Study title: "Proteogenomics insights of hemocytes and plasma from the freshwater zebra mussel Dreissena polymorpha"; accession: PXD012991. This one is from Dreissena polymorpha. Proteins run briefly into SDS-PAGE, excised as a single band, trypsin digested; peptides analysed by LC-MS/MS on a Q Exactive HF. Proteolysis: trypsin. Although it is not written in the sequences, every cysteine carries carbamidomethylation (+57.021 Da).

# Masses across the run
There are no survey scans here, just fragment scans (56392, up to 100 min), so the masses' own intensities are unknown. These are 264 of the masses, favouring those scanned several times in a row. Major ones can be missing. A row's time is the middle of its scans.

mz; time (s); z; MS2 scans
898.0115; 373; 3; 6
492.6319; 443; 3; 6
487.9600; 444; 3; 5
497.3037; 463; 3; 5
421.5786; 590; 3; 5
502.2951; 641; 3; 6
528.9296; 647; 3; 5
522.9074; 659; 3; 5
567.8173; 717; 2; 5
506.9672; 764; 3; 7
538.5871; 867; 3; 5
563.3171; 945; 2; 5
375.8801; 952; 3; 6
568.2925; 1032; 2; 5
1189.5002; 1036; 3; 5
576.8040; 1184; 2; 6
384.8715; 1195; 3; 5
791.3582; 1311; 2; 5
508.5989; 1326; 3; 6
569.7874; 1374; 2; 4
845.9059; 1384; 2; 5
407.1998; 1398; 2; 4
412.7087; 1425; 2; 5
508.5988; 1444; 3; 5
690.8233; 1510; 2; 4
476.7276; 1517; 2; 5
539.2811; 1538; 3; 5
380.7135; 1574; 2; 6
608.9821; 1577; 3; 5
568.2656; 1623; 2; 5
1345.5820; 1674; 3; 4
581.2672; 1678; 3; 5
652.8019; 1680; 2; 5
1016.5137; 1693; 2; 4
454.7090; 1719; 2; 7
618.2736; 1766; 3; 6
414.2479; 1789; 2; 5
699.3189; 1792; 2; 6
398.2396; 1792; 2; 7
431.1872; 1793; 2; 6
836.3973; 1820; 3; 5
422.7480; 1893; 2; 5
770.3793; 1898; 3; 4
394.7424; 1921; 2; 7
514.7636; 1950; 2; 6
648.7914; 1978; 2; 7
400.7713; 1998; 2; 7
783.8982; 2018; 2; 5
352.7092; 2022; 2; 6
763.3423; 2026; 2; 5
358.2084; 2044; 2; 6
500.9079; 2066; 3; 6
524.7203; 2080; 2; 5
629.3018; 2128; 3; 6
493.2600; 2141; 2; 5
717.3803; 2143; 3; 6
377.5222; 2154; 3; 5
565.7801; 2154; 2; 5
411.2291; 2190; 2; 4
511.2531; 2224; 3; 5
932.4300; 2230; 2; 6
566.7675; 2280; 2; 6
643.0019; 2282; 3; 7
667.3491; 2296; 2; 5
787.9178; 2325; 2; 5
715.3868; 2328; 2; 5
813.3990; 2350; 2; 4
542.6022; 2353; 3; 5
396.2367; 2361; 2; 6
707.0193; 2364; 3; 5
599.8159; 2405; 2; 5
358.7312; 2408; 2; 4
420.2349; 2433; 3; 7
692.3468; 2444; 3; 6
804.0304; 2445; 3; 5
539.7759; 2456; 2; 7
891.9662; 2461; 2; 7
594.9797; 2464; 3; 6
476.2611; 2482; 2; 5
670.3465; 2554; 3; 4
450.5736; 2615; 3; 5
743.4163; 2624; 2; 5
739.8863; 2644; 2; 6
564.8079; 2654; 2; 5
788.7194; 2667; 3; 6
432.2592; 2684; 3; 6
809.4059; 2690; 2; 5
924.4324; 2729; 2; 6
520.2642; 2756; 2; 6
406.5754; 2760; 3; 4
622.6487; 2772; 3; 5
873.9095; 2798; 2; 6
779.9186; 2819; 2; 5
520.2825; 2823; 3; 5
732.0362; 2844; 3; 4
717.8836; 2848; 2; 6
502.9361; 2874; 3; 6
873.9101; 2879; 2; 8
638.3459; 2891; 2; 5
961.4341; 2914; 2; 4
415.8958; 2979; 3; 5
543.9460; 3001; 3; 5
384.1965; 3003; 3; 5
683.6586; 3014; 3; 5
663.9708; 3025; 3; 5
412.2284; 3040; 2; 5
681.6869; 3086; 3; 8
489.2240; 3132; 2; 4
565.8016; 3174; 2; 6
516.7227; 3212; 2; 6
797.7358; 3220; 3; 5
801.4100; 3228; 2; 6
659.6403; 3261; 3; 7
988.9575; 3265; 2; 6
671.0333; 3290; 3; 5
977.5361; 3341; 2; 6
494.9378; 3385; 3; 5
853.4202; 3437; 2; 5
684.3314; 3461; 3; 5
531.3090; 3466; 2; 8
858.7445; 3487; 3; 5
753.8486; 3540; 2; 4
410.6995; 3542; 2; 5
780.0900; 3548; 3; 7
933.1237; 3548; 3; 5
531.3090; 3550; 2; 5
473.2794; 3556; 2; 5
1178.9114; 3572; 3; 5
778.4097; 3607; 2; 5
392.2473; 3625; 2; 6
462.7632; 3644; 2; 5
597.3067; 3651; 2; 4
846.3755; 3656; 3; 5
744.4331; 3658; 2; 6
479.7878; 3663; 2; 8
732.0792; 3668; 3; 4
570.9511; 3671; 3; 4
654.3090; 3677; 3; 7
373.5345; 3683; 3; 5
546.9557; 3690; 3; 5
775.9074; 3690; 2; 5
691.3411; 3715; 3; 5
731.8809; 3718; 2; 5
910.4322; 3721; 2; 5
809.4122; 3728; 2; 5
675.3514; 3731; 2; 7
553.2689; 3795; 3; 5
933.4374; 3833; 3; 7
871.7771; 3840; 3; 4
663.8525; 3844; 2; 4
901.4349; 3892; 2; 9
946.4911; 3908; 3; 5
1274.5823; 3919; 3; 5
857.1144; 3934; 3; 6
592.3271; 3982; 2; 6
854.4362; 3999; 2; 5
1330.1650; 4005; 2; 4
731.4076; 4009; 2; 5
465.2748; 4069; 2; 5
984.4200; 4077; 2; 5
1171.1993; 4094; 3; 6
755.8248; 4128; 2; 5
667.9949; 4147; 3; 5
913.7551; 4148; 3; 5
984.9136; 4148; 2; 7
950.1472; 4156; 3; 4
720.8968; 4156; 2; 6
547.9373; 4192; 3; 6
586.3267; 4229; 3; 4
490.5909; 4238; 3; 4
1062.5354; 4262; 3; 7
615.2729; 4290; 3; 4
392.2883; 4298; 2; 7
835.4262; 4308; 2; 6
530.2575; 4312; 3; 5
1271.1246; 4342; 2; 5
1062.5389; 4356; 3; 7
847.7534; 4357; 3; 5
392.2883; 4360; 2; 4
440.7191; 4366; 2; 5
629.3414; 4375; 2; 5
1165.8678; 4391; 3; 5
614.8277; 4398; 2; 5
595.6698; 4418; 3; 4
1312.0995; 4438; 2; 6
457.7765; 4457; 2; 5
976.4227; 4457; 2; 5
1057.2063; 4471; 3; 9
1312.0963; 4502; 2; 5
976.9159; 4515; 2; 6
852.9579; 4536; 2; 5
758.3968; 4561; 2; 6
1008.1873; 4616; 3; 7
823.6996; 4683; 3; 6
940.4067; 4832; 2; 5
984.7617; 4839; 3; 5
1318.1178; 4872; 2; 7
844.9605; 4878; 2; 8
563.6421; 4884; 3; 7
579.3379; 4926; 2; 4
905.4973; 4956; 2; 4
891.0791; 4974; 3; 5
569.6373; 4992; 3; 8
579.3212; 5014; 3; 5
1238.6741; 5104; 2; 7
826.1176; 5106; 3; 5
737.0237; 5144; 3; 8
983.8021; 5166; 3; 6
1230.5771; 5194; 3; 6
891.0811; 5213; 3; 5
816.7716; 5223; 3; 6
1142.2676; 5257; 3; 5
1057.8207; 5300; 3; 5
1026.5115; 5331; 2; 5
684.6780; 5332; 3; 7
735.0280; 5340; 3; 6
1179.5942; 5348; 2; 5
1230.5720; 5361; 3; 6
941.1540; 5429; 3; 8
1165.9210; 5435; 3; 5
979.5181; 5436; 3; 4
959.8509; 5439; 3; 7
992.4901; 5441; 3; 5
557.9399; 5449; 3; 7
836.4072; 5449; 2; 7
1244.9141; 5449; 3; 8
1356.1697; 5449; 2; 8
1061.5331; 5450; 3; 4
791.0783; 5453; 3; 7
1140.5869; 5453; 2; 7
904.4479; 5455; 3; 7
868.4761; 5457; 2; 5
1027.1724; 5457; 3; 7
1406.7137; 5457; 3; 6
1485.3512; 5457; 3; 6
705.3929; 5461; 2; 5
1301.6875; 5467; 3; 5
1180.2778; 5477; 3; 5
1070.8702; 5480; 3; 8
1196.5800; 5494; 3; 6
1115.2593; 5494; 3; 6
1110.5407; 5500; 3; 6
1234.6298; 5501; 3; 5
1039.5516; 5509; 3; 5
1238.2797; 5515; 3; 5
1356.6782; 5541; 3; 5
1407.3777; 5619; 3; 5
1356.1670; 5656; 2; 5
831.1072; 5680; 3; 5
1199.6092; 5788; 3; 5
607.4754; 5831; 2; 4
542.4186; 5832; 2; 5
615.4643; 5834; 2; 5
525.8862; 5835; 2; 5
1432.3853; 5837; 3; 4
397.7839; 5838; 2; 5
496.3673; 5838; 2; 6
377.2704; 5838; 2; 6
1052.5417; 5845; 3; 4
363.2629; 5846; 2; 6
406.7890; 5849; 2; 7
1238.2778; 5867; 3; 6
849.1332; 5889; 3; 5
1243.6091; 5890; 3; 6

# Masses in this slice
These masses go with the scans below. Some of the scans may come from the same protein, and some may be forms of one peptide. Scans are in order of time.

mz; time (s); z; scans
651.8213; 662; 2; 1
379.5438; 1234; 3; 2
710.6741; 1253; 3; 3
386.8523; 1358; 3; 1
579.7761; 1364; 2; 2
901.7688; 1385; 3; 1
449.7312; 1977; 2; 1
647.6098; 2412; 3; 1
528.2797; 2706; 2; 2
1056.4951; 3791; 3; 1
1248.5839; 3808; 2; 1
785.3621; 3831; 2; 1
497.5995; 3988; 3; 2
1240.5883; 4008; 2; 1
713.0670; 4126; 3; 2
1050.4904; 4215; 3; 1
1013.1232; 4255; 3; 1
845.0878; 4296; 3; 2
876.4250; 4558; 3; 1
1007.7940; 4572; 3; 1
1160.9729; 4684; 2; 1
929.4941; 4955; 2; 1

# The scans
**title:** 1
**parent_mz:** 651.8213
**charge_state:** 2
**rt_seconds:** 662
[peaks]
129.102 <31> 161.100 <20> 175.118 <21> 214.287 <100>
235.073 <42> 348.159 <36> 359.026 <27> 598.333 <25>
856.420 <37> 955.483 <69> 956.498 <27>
Call: M[Oxidation]SIVEEHGEKK, probability 0.90
Identified fragments: 129.10 is y(1)-H2O; 235.07 is b(2); 348.16 is b(3); 598.33 is y(5); 856.42 is y(7); 955.48 is y(8)

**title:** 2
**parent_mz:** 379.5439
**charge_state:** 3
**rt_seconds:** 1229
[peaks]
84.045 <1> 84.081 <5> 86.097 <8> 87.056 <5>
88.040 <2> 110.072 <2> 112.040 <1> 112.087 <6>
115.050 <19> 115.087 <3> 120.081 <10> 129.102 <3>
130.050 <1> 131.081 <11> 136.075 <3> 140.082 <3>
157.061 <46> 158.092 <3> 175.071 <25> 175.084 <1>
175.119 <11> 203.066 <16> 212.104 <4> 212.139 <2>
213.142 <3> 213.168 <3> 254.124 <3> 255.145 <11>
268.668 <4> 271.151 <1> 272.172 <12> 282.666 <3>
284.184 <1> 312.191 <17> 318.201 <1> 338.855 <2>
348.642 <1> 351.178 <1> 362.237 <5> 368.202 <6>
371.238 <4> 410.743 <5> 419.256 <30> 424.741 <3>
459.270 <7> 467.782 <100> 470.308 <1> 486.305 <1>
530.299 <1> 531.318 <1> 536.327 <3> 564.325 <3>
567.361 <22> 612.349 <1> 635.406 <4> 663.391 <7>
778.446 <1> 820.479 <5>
Call: SDPNRPVVPR, probability 0.99
Identified fragments: 87.06 is imm. N; 88.04 is imm. D; 112.09 is imm. R-NH3; 158.09 is y(1)-NH3; 175.07 is a(2); 175.12 is y(1); 203.07 is b(2); 212.10 is int PN; 255.15 is y(2)-NH3; 271.15 is int NR; 272.17 is y(2); 284.18 is y(5)^2; 312.19 is y(8)^3; 362.24 is y(6)^2; 368.20 is int PNR; 371.24 is y(3); 410.74 is y(7)-NH3^2; 419.26 is y(7)^2; 459.27 is y(8)-NH3^2; 467.78 is y(8)^2; 470.31 is y(4); 564.33 is int PNRPV; 567.36 is y(5); 663.39 is int PNRPVV; 820.48 is y(7)-NH3

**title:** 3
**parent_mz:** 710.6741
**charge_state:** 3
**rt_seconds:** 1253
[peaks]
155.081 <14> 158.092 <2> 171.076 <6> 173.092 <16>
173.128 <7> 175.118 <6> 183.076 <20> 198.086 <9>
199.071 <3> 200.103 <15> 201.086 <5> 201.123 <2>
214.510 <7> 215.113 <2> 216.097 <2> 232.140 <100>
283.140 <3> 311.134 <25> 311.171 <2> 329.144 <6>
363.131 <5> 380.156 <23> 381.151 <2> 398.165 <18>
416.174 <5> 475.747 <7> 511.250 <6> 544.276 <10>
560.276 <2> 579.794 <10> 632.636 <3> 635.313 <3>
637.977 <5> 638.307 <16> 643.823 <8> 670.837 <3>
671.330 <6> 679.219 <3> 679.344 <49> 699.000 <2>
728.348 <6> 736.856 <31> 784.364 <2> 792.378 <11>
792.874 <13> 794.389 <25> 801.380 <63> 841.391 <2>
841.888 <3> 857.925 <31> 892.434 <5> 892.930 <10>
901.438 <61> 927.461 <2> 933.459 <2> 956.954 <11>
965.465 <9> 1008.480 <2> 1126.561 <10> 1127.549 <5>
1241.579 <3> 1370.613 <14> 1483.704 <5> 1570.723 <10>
Call: EAQSIEDAQAHRPHNVDGR, probability 0.99
Identified fragments: 158.09 is y(1)-NH3; 173.09 is a(2); 173.13 is int SI-CO; 175.12 is y(1); 183.08 is b(2)-H2O; 198.09 is int QS-H2O; 200.10 is int AQ; 201.09 is b(2); 201.12 is int SI; 215.11 is y(2)-NH3; 216.10 is int QS; 232.14 is y(2); 311.13 is b(3)-H2O; 329.14 is b(3); 398.17 is b(4)-H2O; 416.17 is b(4); 475.75 is y(8)^2; 511.25 is b(5)-H2O; 544.28 is y(9)^2; 560.28 is y(5); 579.79 is y(10)^2; 635.31 is y(11)-NH3^2; 643.82 is y(11)^2; 670.84 is y(12)-NH3^2; 679.34 is y(12)^2; 728.35 is y(13)-NH3^2; 736.86 is y(13)^2; 792.38 is y(14)-H2O^2; 792.87 is y(14)-H2O^2 M+1; 794.39 is y(7); 801.38 is y(14)^2; 857.93 is y(15)^2; 892.43 is b(16)^2; 892.93 is y(16)-NH3^2; 901.44 is y(16)^2; 933.46 is y(8)-NH3; 956.95 is y(17)-NH3^2; 965.47 is y(17)^2; 1570.72 is b(14)

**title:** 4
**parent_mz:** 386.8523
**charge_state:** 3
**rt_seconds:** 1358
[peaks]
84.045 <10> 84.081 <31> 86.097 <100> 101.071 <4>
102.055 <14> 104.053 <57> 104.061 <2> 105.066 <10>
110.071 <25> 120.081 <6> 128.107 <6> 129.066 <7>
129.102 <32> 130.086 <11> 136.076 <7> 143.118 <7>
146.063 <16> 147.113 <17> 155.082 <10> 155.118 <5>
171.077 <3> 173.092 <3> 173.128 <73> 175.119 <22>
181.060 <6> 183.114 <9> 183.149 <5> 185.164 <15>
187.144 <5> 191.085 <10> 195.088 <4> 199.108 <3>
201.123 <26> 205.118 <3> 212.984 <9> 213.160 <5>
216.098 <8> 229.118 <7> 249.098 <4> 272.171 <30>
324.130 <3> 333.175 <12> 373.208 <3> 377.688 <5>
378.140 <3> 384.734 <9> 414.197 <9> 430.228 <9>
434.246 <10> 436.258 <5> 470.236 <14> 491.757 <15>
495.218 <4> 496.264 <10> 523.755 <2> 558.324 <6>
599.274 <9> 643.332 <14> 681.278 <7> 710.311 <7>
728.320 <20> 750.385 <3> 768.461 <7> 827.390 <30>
Call: MSIVEEHGEK, probability 0.99
Identified fragments: 84.05 is imm. E-H2O; 84.08 is imm. K-NH3; 86.10 is imm. L/I; 102.06 is imm. E; 104.05 is imm. M; 110.07 is imm. H; 129.10 is y(1)-H2O; 130.09 is y(1)-NH3; 147.11 is y(1); 191.09 is a(2); 324.13 is int EHG; 333.18 is y(3); 414.20 is y(7)^2; 470.24 is y(4); 495.22 is int VEEH; 599.27 is y(5); 710.31 is y(6)-H2O; 728.32 is y(6); 827.39 is y(7)

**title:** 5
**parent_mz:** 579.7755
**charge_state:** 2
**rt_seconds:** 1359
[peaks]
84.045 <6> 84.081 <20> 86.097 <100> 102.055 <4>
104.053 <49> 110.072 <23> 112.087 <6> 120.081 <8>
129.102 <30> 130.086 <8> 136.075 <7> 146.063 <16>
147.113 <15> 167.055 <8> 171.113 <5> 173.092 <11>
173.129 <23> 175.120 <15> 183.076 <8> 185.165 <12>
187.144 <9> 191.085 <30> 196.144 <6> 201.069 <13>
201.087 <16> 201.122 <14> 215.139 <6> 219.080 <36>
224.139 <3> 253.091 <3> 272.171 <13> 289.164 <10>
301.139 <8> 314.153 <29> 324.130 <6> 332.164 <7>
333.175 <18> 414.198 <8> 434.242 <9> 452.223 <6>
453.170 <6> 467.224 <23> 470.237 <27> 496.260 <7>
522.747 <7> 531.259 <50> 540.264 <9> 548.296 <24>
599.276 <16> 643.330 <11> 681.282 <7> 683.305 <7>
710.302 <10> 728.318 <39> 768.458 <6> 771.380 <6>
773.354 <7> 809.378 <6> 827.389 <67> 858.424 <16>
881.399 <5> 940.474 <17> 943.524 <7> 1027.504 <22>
Same neutral mass as scan 4, at another charge and at about the same time. Recurring here: scan 4's y(1), y(3), y(4), y(5), y(6), y(7) and y(7)^2.
Call: MSIVEEHGEK, probability 0.99
Identified fragments: 84.05 is imm. E-H2O; 84.08 is imm. K-NH3; 86.10 is imm. L/I; 102.06 is imm. E; 104.05 is imm. M; 110.07 is imm. H; 129.10 is y(1)-H2O; 130.09 is y(1)-NH3; 147.11 is y(1); 173.13 is int SI-CO; 191.09 is a(2); 201.07 is b(2)-H2O; 201.12 is int SI; 219.08 is b(2); 314.15 is b(3)-H2O; 324.13 is int EHG; 332.16 is b(3); 333.18 is y(3); 414.20 is y(7)^2; 452.22 is y(4)-H2O; 453.17 is int EEHG; 470.24 is y(4); 599.28 is y(5); 728.32 is y(6); 809.38 is y(7)-H2O; 827.39 is y(7); 940.47 is y(8); 1027.50 is y(9)

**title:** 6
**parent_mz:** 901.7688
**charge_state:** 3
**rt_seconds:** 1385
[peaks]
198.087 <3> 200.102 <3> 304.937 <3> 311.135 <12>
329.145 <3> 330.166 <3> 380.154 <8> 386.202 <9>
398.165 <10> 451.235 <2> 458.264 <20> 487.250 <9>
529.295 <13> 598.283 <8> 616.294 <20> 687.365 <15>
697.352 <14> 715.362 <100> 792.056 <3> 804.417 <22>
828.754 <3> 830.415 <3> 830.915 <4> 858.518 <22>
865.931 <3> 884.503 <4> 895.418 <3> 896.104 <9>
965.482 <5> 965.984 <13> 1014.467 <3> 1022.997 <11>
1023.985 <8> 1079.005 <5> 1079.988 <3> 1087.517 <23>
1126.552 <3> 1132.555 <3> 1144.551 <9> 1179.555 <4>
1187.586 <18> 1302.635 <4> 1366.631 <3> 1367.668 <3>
Call: EAQSIEDAQAHRPHNVDGREVESK isolated at M+1, probability 0.90
Identified fragments: 311.14 is b(3)-H2O; 329.15 is b(3); 330.17 is int SIE; 398.17 is b(4)-H2O; 792.06 is y(21)^3; 804.42 is y(7); 830.42 is y(14)^2; 830.92 is y(14)^2 M+1; 865.93 is y(15)^2; 965.48 is y(17)^2; 965.98 is y(17)^2 M+1; 1023.00 is y(18)^2; 1079.01 is y(19)-NH3^2; 1087.52 is y(19)^2; 1132.56 is y(10)

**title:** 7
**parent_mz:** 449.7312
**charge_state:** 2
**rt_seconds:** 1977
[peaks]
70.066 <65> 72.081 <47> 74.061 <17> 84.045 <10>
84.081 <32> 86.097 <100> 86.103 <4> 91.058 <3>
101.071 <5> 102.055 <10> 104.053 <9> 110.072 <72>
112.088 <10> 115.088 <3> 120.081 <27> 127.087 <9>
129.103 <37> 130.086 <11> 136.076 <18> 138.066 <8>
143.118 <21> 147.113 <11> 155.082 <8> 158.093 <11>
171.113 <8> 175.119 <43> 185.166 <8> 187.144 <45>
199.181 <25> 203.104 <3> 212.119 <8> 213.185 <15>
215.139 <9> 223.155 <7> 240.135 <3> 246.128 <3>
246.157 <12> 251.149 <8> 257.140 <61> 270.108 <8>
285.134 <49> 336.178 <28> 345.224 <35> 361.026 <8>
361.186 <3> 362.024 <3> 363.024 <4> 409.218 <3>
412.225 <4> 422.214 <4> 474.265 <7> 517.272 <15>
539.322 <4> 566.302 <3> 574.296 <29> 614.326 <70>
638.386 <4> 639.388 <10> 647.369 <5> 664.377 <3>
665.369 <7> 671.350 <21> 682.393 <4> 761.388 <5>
Call: HFPGDLGR, probability 0.99
Identified fragments: 70.07 is imm. P; 86.10 is imm. L/I; 110.07 is imm. H; 112.09 is imm. R-NH3; 120.08 is imm. F; 127.09 is int PG-CO; 143.12 is int LG-CO; 155.08 is int PG; 158.09 is y(1)-NH3; 171.11 is int LG; 175.12 is y(1); 257.14 is a(2); 270.11 is int PGD; 285.13 is b(2); 345.22 is y(3); 517.27 is y(5); 614.33 is y(6); 761.39 is y(7)

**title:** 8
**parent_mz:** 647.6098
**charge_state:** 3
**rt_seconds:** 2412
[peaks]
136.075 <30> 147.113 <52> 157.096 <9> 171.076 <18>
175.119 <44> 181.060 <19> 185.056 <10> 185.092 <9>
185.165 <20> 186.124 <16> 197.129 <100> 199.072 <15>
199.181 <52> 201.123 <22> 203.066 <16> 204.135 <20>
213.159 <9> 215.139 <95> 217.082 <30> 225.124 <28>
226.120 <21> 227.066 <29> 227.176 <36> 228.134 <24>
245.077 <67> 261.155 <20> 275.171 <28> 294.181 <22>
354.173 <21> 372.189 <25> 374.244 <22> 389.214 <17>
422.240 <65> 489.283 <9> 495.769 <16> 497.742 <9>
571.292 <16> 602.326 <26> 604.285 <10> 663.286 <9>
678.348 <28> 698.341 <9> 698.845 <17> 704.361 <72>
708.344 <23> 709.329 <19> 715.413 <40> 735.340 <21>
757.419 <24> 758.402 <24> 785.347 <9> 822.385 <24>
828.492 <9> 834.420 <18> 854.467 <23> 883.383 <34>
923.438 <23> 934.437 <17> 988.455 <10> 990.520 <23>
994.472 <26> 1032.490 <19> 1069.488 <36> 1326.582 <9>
Call: ELEDESDEATNHNYFK, probability 0.99
Identified fragments: 136.08 is imm. Y; 147.11 is y(1); 215.14 is a(2); 225.12 is b(2)-H2O; 294.18 is y(2); 497.74 is y(8)^2; 571.29 is y(4); 663.29 is y(11)^2; 708.34 is y(5); 822.39 is y(6); 923.44 is y(7); 994.47 is y(8)
Likely interfering peptide: M[Oxidation]SM[Oxidation]KEVDEQLLNVQNK [z=3] - 261.16 is y(2); 389.21 is y(3); 602.33 is y(5); 715.41 is y(6); 828.49 is y(7)

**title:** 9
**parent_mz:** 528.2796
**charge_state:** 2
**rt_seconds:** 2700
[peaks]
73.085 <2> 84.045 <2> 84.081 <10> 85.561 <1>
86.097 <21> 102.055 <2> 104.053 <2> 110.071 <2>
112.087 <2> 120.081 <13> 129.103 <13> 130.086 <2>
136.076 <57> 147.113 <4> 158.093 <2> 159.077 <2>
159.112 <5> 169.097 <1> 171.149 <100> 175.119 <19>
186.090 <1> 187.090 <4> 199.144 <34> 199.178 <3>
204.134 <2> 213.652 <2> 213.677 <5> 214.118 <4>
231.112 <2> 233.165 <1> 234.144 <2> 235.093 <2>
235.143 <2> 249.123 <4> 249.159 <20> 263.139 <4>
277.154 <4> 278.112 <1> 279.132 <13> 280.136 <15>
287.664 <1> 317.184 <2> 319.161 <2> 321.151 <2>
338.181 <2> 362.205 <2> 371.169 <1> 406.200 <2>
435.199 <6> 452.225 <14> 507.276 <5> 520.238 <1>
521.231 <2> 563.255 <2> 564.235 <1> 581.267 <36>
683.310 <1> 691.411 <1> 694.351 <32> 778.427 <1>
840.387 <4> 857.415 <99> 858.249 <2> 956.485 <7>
Call: VVYLENYR, probability 0.99
Identified fragments: 84.05 is imm. E-H2O; 86.10 is imm. L/I; 102.06 is imm. E; 112.09 is imm. R-NH3; 136.08 is imm. Y; 158.09 is y(1)-NH3; 171.15 is a(2); 175.12 is y(1); 199.14 is b(2); 235.14 is int VY-CO; 249.16 is int YL-CO; 263.14 is int VY; 277.15 is int YL; 278.11 is int NY; 338.18 is y(2); 362.21 is b(3); 406.20 is int YLE; 435.20 is y(3)-NH3; 452.23 is y(3); 520.24 is int YLEN; 563.26 is y(4)-H2O; 581.27 is y(4); 694.35 is y(5); 840.39 is y(6)-NH3; 857.42 is y(6); 956.49 is y(7)

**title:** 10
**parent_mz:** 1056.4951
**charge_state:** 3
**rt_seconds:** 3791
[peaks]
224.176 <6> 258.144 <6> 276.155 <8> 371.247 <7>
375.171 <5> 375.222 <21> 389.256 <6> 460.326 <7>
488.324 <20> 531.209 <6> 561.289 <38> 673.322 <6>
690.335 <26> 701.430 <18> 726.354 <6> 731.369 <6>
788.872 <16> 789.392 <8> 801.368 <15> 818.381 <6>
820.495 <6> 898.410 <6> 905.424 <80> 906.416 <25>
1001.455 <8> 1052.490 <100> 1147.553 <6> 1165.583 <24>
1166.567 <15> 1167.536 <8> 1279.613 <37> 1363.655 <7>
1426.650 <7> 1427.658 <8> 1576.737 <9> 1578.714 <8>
Call: KLFVGGVKDGDTEDDYM[Oxidation]NLFSQEGEVEK isolated at M+2, probability 0.98
Identified fragments: 224.18 is b(2)-H2O; 258.14 is y(2)-H2O; 276.16 is y(2); 371.25 is b(3)-H2O; 375.17 is int M[Oxidation]NL; 375.22 is y(3); 389.26 is b(3); 460.33 is a(4); 488.32 is b(4); 561.29 is y(5); 690.34 is y(6); 701.43 is b(7); 731.37 is b(14)^2; 788.87 is b(15)^2; 801.37 is y(7)-NH3; 818.38 is y(7); 905.42 is y(8); 1052.49 is y(9); 1147.55 is y(10)-H2O; 1165.58 is y(10); 1279.61 is y(11); 1426.65 is y(12); 1427.66 is y(12) M+1; 1576.74 is b(15)

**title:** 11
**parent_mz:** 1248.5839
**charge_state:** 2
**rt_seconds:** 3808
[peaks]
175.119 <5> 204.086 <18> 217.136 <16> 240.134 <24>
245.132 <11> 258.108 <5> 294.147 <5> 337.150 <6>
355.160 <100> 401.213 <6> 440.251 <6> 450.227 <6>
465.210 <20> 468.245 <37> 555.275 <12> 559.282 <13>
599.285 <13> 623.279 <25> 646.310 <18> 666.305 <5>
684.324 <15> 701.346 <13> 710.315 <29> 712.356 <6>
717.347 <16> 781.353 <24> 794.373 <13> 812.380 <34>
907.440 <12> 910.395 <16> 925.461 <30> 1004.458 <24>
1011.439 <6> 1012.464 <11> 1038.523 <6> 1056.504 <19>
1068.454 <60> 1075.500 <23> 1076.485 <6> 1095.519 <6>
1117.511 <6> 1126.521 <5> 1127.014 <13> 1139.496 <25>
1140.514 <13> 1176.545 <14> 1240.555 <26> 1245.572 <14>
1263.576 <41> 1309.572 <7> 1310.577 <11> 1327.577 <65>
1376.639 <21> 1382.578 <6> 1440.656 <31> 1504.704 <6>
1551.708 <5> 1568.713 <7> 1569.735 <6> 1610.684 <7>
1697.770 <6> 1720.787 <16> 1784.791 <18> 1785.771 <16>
Call: IMPAADLSEQISTAGTEASGTGNM[Oxidation]K, probability 0.99
Identified fragments: 217.14 is a(2); 240.13 is int PAA; 245.13 is b(2); 258.11 is int EQ; 294.15 is y(2); 355.16 is int PAAD; 401.21 is y(4)-CH4SO; 465.21 is y(4); 468.25 is int PAADL; 555.28 is int PAADLS; 559.28 is y(6)-CH4SO; 599.29 is b(6); 623.28 is y(6); 646.31 is y(7)-CH4SO; 710.32 is y(7); 712.36 is b(7); 717.35 is y(8)-CH4SO; 781.35 is y(8); 910.40 is y(9); 1004.46 is y(11)-CH4SO; 1011.44 is y(10); 1056.50 is b(10); 1068.45 is y(11); 1075.50 is y(12)-CH4SO; 1117.51 is y(23)-H2O^2; 1126.52 is y(23)^2; 1127.01 is y(23)^2 M+1; 1139.50 is y(12); 1176.55 is y(13)-CH4SO; 1240.56 is y(13); 1263.58 is y(14)-CH4SO; 1309.57 is y(14)-H2O; 1310.58 is y(14)-H2O M+1; 1327.58 is y(14); 1440.66 is y(15); 1551.71 is y(16)-NH3; 1568.71 is y(16); 1569.74 is b(16)-NH3; 1697.77 is y(17); 1720.79 is y(18)-CH4SO; 1784.79 is y(18)

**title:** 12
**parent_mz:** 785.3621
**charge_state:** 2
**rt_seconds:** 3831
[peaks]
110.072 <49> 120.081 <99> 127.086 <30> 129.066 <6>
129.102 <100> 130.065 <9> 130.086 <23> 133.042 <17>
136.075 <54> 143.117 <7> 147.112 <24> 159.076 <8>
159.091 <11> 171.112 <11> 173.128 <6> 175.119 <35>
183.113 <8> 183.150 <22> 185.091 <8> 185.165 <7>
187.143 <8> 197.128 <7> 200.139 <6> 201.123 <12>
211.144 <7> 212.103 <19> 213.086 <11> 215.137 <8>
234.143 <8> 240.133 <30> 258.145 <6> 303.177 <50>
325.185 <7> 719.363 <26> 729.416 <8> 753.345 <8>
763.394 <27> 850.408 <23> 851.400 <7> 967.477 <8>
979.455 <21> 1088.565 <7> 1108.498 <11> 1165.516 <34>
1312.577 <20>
Call: ASVFGEEMSLTDQR, probability 0.99
Identified fragments: 120.08 is imm. F; 159.08 is b(2); 175.12 is y(1); 240.13 is b(3)-H2O; 258.15 is b(3); 303.18 is y(2); 719.36 is y(6); 850.41 is y(7); 979.46 is y(8); 1108.50 is y(9); 1165.52 is y(10); 1312.58 is y(11)

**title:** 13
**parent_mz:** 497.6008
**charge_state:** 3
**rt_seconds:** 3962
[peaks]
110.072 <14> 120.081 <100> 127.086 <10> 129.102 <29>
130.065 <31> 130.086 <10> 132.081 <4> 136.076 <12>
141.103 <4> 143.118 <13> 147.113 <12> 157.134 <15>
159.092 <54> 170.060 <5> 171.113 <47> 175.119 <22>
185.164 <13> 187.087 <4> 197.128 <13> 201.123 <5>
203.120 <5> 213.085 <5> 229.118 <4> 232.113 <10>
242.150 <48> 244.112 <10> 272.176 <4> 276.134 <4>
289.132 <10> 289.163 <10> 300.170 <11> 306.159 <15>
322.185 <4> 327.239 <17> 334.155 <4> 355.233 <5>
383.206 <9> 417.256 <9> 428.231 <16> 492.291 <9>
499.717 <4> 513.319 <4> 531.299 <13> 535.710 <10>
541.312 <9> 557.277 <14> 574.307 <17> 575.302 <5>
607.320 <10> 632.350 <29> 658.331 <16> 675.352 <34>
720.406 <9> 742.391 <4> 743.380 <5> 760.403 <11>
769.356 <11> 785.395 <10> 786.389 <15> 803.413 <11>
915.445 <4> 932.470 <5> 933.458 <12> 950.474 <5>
Call: not identified

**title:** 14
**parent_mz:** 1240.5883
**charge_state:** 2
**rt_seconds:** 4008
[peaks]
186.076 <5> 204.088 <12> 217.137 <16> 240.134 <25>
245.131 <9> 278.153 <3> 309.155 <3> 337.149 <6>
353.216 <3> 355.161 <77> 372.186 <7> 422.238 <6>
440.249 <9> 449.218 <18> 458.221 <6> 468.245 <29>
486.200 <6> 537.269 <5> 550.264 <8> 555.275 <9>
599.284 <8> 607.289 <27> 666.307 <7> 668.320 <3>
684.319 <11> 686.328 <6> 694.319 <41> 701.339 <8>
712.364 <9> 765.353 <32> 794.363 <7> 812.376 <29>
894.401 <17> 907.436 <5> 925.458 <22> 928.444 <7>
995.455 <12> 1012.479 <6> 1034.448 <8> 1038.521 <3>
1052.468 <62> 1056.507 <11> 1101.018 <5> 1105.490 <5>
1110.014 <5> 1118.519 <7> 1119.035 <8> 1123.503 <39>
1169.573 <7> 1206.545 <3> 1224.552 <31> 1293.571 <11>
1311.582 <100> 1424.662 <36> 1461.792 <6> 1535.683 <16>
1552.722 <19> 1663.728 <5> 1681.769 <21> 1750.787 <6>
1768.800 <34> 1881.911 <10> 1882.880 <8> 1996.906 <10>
Against scan 11, this peptide measures about 15.99 Da lighter. Shared peaks include scan 11's b(2), b(6), b(7) and b(10). Moved by the same mass: that scan's y(2) to 278.15, y(4) to 449.22, y(6) to 607.29, y(7) to 694.32, y(8) to 765.35.
Call: IMPAADLSEQISTAGTEASGTGNMK, probability 0.99
Identified fragments: 217.14 is a(2); 240.13 is int PAA; 245.13 is b(2); 278.15 is y(2); 355.16 is int PAAD; 449.22 is y(4); 458.22 is int LSEQ; 468.25 is int PAADL; 550.26 is y(5); 555.28 is int PAADLS; 599.28 is b(6); 607.29 is y(6); 694.32 is y(7); 712.36 is b(7); 765.35 is y(8); 894.40 is y(9); 928.44 is b(9); 995.46 is y(10); 1034.45 is y(11)-H2O; 1052.47 is y(11); 1056.51 is b(10); 1105.49 is y(12)-H2O; 1110.01 is y(23)-NH3^2; 1118.52 is y(23)^2; 1123.50 is y(12); 1169.57 is b(11); 1206.55 is y(13)-H2O; 1224.55 is y(13); 1293.57 is y(14)-H2O; 1311.58 is y(14); 1424.66 is y(15); 1535.68 is y(16)-NH3; 1552.72 is y(16); 1681.77 is y(17); 1750.79 is y(18)-H2O; 1768.80 is y(18); 1996.91 is y(20)

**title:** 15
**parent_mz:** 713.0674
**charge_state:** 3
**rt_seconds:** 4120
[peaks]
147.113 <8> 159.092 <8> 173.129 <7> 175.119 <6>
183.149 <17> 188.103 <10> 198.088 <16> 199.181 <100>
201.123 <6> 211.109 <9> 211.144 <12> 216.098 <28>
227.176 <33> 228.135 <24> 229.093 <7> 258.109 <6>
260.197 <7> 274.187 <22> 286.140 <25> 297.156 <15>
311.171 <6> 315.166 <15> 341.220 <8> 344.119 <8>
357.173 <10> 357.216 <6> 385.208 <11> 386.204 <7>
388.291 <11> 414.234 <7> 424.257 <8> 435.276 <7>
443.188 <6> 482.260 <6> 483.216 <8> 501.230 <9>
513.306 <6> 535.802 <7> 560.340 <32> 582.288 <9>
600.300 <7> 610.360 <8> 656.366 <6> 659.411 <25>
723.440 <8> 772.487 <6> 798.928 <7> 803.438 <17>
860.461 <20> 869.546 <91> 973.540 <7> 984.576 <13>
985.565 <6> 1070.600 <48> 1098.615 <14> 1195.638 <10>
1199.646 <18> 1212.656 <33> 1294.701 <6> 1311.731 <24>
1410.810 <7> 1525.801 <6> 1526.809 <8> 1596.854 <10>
Call: LINTVADVVNNDPIVGDKLK, probability 0.99
Identified fragments: 147.11 is y(1); 173.13 is int TV-CO; 183.15 is int PI-CO; 188.10 is int NT-CO; 198.09 is int NT-H2O; 199.18 is a(2); 201.12 is int TV; 211.14 is int PI; 216.10 is int NT; 227.18 is b(2); 228.14 is int IN; 229.09 is int NN; 260.20 is y(2); 286.14 is int VAD; 297.16 is int NTV-H2O; 315.17 is int NTV; 341.22 is b(3); 344.12 is int NND; 357.22 is int DKL; 385.21 is int VADV; 386.20 is int NTVA; 388.29 is y(3); 414.23 is int GDKL; 424.26 is b(4)-H2O; 435.28 is y(8)^2; 443.19 is int VNND; 482.26 is int PIVGD; 560.34 is y(5); 610.36 is int PIVGDK; 656.37 is y(12)^2; 659.41 is y(6); 772.49 is y(7); 798.93 is y(15)^2; 869.55 is y(8); 984.58 is y(9); 1098.62 is y(10); 1195.64 is y(11)-NH3; 1212.66 is y(11); 1294.70 is y(12)-NH3; 1311.73 is y(12); 1410.81 is y(13); 1525.80 is y(14); 1526.81 is y(14) M+1; 1596.85 is y(15)

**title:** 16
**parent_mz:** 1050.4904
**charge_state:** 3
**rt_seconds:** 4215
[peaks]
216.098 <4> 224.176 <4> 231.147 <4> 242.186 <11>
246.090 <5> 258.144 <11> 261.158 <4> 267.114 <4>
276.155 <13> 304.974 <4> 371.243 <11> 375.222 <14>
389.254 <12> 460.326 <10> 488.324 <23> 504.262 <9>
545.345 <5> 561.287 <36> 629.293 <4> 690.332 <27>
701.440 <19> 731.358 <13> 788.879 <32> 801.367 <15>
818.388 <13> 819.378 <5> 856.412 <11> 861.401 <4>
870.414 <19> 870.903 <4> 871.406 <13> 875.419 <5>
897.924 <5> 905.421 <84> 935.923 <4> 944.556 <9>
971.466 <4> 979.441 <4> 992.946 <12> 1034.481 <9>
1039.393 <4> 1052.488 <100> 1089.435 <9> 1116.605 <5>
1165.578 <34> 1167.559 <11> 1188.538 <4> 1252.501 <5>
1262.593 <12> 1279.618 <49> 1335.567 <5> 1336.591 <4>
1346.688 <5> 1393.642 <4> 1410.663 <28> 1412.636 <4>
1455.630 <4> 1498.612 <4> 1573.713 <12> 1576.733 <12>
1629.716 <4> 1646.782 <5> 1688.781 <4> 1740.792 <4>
Call: KLFVGGVKDGDTEDDYMNLFSQEGEVEK, probability 0.99
Identified fragments: 216.10 is int SQ; 224.18 is b(2)-H2O; 242.19 is b(2); 246.09 is int MN; 258.14 is y(2)-H2O; 261.16 is int LF; 276.16 is y(2); 371.24 is b(3)-H2O; 375.22 is y(3); 389.25 is b(3); 460.33 is a(4); 488.32 is b(4); 504.26 is y(4); 545.35 is b(5); 561.29 is y(5); 690.33 is y(6); 701.44 is b(7); 731.36 is b(14)^2; 788.88 is b(15)^2; 801.37 is y(7)-NH3; 818.39 is y(7); 861.40 is b(16)-H2O^2; 870.41 is b(16)^2; 905.42 is y(8); 935.92 is b(17)^2; 944.56 is b(9); 992.95 is b(18)^2; 1034.48 is y(9)-H2O; 1052.49 is y(9); 1116.61 is b(11); 1165.58 is y(10); 1262.59 is y(11)-NH3; 1279.62 is y(11); 1346.69 is b(13); 1393.64 is y(12)-NH3; 1410.66 is y(12); 1573.71 is y(13); 1576.73 is b(15)

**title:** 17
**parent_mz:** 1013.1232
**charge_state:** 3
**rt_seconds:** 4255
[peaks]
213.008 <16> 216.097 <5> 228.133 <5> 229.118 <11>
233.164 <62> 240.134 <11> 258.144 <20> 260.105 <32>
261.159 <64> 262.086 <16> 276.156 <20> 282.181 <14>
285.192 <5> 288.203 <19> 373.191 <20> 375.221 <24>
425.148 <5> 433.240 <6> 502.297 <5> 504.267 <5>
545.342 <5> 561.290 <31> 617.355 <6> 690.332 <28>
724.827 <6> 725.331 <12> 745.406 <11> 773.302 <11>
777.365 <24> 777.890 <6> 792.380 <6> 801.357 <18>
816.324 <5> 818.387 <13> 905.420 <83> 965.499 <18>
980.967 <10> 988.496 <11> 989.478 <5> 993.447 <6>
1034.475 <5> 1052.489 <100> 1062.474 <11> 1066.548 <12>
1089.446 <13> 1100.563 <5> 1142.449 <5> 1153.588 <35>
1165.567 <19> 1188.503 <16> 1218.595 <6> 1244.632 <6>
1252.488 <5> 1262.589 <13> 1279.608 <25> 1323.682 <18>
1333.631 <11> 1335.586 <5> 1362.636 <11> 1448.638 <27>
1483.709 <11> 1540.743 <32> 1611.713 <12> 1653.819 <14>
Relative to scan 16, this peptide measures about 112.10 Da lighter. Recurring here: scan 16's y(4), y(5), y(6), y(7), y(8), y(9), y(10) and y(11).
Call: LFVGGVKDGDTEDDYM[Oxidation]NLFSQEGEVEK, probability 0.99
Identified fragments: 216.10 is int SQ; 228.13 is int NL; 229.12 is int EV; 233.16 is a(2); 258.14 is y(2)-H2O; 261.16 is b(2); 262.09 is int M[Oxidation]N; 276.16 is y(2); 285.19 is int GVK; 375.22 is y(3); 425.15 is int YM[Oxidation]N; 504.27 is y(4); 561.29 is y(5); 690.33 is y(6); 724.83 is b(14)^2; 801.36 is y(7)-NH3; 818.39 is y(7); 905.42 is y(8); 988.50 is b(10); 993.45 is b(18)^2; 1034.48 is y(9)-H2O; 1052.49 is y(9); 1165.57 is y(10); 1218.60 is b(12); 1262.59 is y(11)-NH3; 1279.61 is y(11); 1333.63 is b(13); 1448.64 is b(14); 1611.71 is b(15)

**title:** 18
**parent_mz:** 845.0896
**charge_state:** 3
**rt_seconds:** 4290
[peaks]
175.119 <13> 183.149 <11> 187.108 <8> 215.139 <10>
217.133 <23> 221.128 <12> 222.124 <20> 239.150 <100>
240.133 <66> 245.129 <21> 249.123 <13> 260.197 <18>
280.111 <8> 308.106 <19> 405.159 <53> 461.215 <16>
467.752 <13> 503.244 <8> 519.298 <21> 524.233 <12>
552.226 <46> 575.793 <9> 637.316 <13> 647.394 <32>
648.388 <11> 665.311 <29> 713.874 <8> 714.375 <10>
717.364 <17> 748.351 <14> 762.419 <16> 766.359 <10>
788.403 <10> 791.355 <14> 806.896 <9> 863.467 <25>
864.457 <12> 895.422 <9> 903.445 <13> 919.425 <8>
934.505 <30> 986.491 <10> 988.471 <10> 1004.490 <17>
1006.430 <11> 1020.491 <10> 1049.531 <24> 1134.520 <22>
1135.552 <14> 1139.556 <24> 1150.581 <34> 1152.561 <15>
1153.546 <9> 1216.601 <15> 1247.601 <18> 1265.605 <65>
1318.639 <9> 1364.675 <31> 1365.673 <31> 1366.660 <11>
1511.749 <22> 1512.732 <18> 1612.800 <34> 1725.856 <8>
Call: QKPFCFITFVDTDATDKCVLK, probability 0.99
Identified fragments: 215.14 is int IT; 217.13 is int PF-CO; 221.13 is int TF-CO; 239.15 is b(2)-H2O; 240.13 is b(2)-NH3; 245.13 is int PF; 249.12 is int TF; 260.20 is y(2); 280.11 is int FC-CO; 308.11 is int FC; 405.16 is int PFC; 467.75 is y(8)^2; 503.24 is b(8)-NH3^2; 519.30 is y(4); 552.23 is int PFCF; 575.79 is y(10)^2; 647.39 is y(5); 665.31 is int PFCFI; 762.42 is y(6); 766.36 is int PFCFIT; 791.36 is b(6)-NH3; 806.90 is y(14)^2; 863.47 is y(7); 934.51 is y(8); 1049.53 is y(9); 1150.58 is y(10); 1152.56 is b(9)-NH3; 1247.60 is y(11)-H2O; 1265.61 is y(11); 1364.68 is y(12); 1365.67 is b(11)-H2O; 1366.66 is b(11)-NH3; 1511.75 is y(13); 1612.80 is y(14)

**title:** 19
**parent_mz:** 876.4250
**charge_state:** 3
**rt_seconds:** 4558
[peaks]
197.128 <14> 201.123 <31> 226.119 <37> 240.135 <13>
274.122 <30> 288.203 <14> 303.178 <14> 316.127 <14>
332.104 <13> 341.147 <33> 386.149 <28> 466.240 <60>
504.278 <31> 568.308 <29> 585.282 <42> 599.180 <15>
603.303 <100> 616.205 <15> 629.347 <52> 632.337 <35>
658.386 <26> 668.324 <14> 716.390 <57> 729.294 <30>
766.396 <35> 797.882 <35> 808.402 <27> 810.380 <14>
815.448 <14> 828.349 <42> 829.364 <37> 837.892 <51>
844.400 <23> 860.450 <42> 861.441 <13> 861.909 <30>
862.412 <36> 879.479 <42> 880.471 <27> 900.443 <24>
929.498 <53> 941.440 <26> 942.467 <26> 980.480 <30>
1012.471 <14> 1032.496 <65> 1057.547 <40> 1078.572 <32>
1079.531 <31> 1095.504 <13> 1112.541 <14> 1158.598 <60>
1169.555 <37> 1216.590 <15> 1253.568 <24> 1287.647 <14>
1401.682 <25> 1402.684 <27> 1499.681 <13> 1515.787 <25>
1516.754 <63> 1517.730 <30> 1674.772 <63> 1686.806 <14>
Call: CPQDDIVLAVDNETQNVIHYQR, probability 0.99
Identified fragments: 303.18 is y(2); 341.15 is int PQD; 386.15 is b(3); 466.24 is y(3); 599.18 is b(5)-NH3; 603.30 is y(4); 616.21 is b(5); 668.32 is int PQDDIV; 716.39 is y(5); 729.29 is b(6); 808.40 is y(13)^2; 815.45 is y(6); 828.35 is b(7); 900.44 is y(15)^2; 929.50 is y(7); 941.44 is b(8); 1012.47 is b(9); 1057.55 is y(8); 1112.54 is y(19)-H2O^2; 1158.60 is y(9); 1287.65 is y(10); 1401.68 is y(11); 1402.68 is y(11) M+1; 1499.68 is y(12)-NH3; 1686.81 is y(14)

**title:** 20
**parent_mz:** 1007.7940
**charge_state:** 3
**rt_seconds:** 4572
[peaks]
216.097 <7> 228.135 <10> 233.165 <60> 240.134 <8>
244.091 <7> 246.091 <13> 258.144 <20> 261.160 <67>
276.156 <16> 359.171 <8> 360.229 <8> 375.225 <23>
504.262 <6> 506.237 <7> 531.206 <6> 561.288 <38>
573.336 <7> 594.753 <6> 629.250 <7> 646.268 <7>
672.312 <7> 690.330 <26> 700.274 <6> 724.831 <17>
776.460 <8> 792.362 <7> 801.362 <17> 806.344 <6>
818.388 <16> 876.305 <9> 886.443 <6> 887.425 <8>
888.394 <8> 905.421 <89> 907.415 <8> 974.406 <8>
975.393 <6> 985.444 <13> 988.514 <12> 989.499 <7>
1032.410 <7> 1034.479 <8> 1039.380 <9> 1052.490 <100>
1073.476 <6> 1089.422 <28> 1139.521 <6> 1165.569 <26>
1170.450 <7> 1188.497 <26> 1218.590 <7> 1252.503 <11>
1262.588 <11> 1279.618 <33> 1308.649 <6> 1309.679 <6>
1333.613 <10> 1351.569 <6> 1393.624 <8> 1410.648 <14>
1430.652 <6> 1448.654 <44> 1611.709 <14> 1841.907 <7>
Compared with scan 17, this peptide measures about 15.99 Da lighter. Recurring here: scan 17's y(4), y(5), y(6), y(7), y(8), y(9), y(10) and y(11). Moved by the same mass, divided by the ion's charge: that scan's b(18)^2 to 985.44.
Call: LFVGGVKDGDTEDDYMNLFSQEGEVEK, probability 0.99
Identified fragments: 216.10 is int SQ; 228.14 is int NL; 233.17 is a(2); 246.09 is int MN; 258.14 is y(2)-H2O; 261.16 is b(2); 276.16 is y(2); 360.23 is b(3); 375.23 is y(3); 504.26 is y(4); 561.29 is y(5); 573.34 is b(6); 672.31 is y(6)-H2O; 690.33 is y(6); 724.83 is b(14)^2; 801.36 is y(7)-NH3; 818.39 is y(7); 888.39 is y(8)-NH3; 905.42 is y(8); 985.44 is b(18)^2; 988.51 is b(10); 1034.48 is y(9)-H2O; 1052.49 is y(9); 1165.57 is y(10); 1218.59 is b(12); 1262.59 is y(11)-NH3; 1279.62 is y(11); 1333.61 is b(13); 1393.62 is y(12)-NH3; 1410.65 is y(12); 1430.65 is b(14)-H2O; 1448.65 is b(14); 1611.71 is b(15)

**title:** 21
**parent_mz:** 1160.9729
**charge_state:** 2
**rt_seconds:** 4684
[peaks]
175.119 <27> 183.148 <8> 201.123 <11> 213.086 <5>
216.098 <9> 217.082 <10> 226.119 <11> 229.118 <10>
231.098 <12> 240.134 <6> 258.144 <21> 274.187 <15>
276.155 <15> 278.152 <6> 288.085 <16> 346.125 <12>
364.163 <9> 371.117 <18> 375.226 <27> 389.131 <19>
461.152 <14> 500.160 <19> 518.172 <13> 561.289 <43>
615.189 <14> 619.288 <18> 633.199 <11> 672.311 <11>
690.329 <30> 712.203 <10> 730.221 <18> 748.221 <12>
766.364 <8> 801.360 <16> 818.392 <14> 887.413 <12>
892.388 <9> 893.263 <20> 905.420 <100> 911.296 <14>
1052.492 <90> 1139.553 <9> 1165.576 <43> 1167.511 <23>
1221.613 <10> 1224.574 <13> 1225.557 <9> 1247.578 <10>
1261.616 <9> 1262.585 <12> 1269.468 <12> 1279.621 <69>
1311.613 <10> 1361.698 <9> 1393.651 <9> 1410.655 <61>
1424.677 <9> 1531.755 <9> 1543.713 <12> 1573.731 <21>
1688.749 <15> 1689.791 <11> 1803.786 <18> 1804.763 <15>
Relative to scan 20, the neutral mass is about 700.43 Da lighter. Shared peaks include scan 20's y(5), y(6), y(7), y(8), y(9), y(10), y(11) and y(12). Shifted by that mass: scan 20's b(10) to 288.09 (b(3) here), b(12) to 518.17 (b(5) here), b(13) to 633.20 (b(6) here), b(14) to 748.22 (b(7) here), b(15) to 911.30 (b(8) here).
Call: DGDTEDDYMNLFSQEGEVEK, probability 0.99
Identified fragments: 201.12 is int EV-CO; 213.09 is int TE-H2O; 216.10 is int SQ; 217.08 is int DT; 229.12 is int EV; 231.10 is int TE; 258.14 is y(2)-H2O; 276.16 is y(2); 288.09 is b(3); 346.13 is int DTE; 371.12 is b(4)-H2O; 375.23 is y(3); 389.13 is b(4); 461.15 is int DTED; 500.16 is b(5)-H2O; 518.17 is b(5); 561.29 is y(5); 615.19 is b(6)-H2O; 633.20 is b(6); 672.31 is y(6)-H2O; 690.33 is y(6); 730.22 is b(7)-H2O; 748.22 is b(7); 801.36 is y(7)-NH3; 818.39 is y(7); 887.41 is y(8)-H2O; 893.26 is b(8)-H2O; 905.42 is y(8); 911.30 is b(8); 1052.49 is y(9); 1165.58 is y(10); 1261.62 is y(11)-H2O; 1262.59 is y(11)-NH3; 1269.47 is b(11); 1279.62 is y(11); 1393.65 is y(12)-NH3; 1410.66 is y(12); 1573.73 is y(13); 1688.75 is y(14); 1803.79 is y(15)

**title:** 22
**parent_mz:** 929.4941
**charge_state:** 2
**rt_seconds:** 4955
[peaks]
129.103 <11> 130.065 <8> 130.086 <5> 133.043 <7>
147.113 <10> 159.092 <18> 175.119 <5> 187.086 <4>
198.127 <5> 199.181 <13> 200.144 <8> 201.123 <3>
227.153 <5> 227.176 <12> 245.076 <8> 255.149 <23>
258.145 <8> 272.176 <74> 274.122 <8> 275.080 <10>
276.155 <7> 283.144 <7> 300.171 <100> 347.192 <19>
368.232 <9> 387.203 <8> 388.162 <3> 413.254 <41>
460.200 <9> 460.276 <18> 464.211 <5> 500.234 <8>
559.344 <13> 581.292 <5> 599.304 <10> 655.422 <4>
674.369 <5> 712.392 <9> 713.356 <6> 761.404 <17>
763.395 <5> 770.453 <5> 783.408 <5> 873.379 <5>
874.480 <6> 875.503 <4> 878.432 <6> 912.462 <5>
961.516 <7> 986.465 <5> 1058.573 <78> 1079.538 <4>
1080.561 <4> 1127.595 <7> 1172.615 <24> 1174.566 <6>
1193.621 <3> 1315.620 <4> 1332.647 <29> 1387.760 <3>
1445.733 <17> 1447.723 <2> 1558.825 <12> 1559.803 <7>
Call: WLLLCNPSLSDVIAEK, probability 0.99
Identified fragments: 129.10 is y(1)-H2O; 130.09 is y(1)-NH3; 133.04 is imm. C(cam); 147.11 is y(1); 159.09 is imm. W; 199.18 is int LL-CO; 201.12 is int SL; 227.18 is int LL; 258.15 is y(2)-H2O; 272.18 is a(2); 274.12 is int LC; 275.08 is int CN; 276.16 is y(2); 300.17 is b(2); 347.19 is y(3); 387.20 is int LLC; 388.16 is int LCN; 413.25 is b(3); 460.28 is y(4); 500.23 is int PSLSD; 559.34 is y(5); 599.30 is int PSLSDV; 674.37 is y(6); 761.40 is y(7); 874.48 is y(8); 961.52 is y(9); 1058.57 is y(10); 1080.56 is b(9)-NH3; 1172.62 is y(11); 1315.62 is y(12)-NH3; 1332.65 is y(12); 1445.73 is y(13); 1558.83 is y(14)

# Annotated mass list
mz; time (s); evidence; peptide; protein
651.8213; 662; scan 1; M[Oxidation]SIVEEHGEKK; Alpha-1,4 glucan phosphorylase (A0A9D4KVJ3)
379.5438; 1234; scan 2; SDPNRPVVPR; Alpha-1,4 glucan phosphorylase (A0A9D4KVJ3)
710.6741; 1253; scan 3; EAQSIEDAQAHRPHNVDGR; RRM domain-containing protein (A0A9D4J5B4)
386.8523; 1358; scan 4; MSIVEEHGEK; Alpha-1,4 glucan phosphorylase (A0A9D4KVJ3)
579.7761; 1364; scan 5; MSIVEEHGEK; Alpha-1,4 glucan phosphorylase (A0A9D4KVJ3)
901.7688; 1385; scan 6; EAQSIEDAQAHRPHNVDGREVESK isolated at M+1; RRM domain-containing protein (A0A9D4J5B4)
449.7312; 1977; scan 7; HFPGDLGR; Alpha-1,4 glucan phosphorylase (A0A9D4KVJ3)
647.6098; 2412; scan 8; ELEDESDEATNHNYFK; Uncharacterized protein (A0A9D4GG25)
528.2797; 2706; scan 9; VVYLENYR; Alpha-1,4 glucan phosphorylase (A0A9D4KVJ3)
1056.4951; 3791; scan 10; KLFVGGVKDGDTEDDYM[Oxidation]NLFSQEGEVEK isolated at M+2; RRM domain-containing protein (A0A9D4J5B4)
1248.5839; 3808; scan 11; IMPAADLSEQISTAGTEASGTGNM[Oxidation]K; Alpha-1,4 glucan phosphorylase (A0A9D4KVJ3)
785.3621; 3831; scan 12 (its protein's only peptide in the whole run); ASVFGEEMSLTDQR; Uncharacterized protein (A0A9D3YR33) (rests on one peptide)
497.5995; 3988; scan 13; unlabelled; -
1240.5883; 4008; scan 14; IMPAADLSEQISTAGTEASGTGNMK; Alpha-1,4 glucan phosphorylase (A0A9D4KVJ3)
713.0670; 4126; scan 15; LINTVADVVNNDPIVGDKLK; Alpha-1,4 glucan phosphorylase (A0A9D4KVJ3)
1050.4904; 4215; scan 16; KLFVGGVKDGDTEDDYMNLFSQEGEVEK; RRM domain-containing protein (A0A9D4J5B4)
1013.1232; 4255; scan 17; LFVGGVKDGDTEDDYM[Oxidation]NLFSQEGEVEK; RRM domain-containing protein (A0A9D4J5B4)
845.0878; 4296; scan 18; QKPFCFITFVDTDATDKCVLK; RRM domain-containing protein (A0A9D4J5B4)
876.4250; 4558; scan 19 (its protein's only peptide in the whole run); CPQDDIVLAVDNETQNVIHYQR; Translation initiation factor eIF2B subunit epsilon (A0A9D4KNB9) (rests on one peptide)
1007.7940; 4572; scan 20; LFVGGVKDGDTEDDYMNLFSQEGEVEK; RRM domain-containing protein (A0A9D4J5B4)
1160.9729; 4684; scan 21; DGDTEDDYMNLFSQEGEVEK; RRM domain-containing protein (A0A9D4J5B4)
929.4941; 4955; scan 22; WLLLCNPSLSDVIAEK; Alpha-1,4 glucan phosphorylase (A0A9D4KVJ3)

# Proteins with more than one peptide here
- Scans 1, 2, 4, 5, 7, 9, 11, 14, 15 and 22: 8 peptides of Alpha-1,4 glucan phosphorylase (DPMN_089212, A0A9D4KVJ3). These scans cover residues 421-428, 432-442, 495-510, 596-605, 626-653 and 660-684 of its 773 residues.
- Scans 3, 6, 10, 16, 17, 18, 20 and 21: 6 peptides of RRM domain-containing protein (DPMN_153994, A0A9D4J5B4). These scans cover residues 65-88, 107-134 and 146-166 of its 201 residues.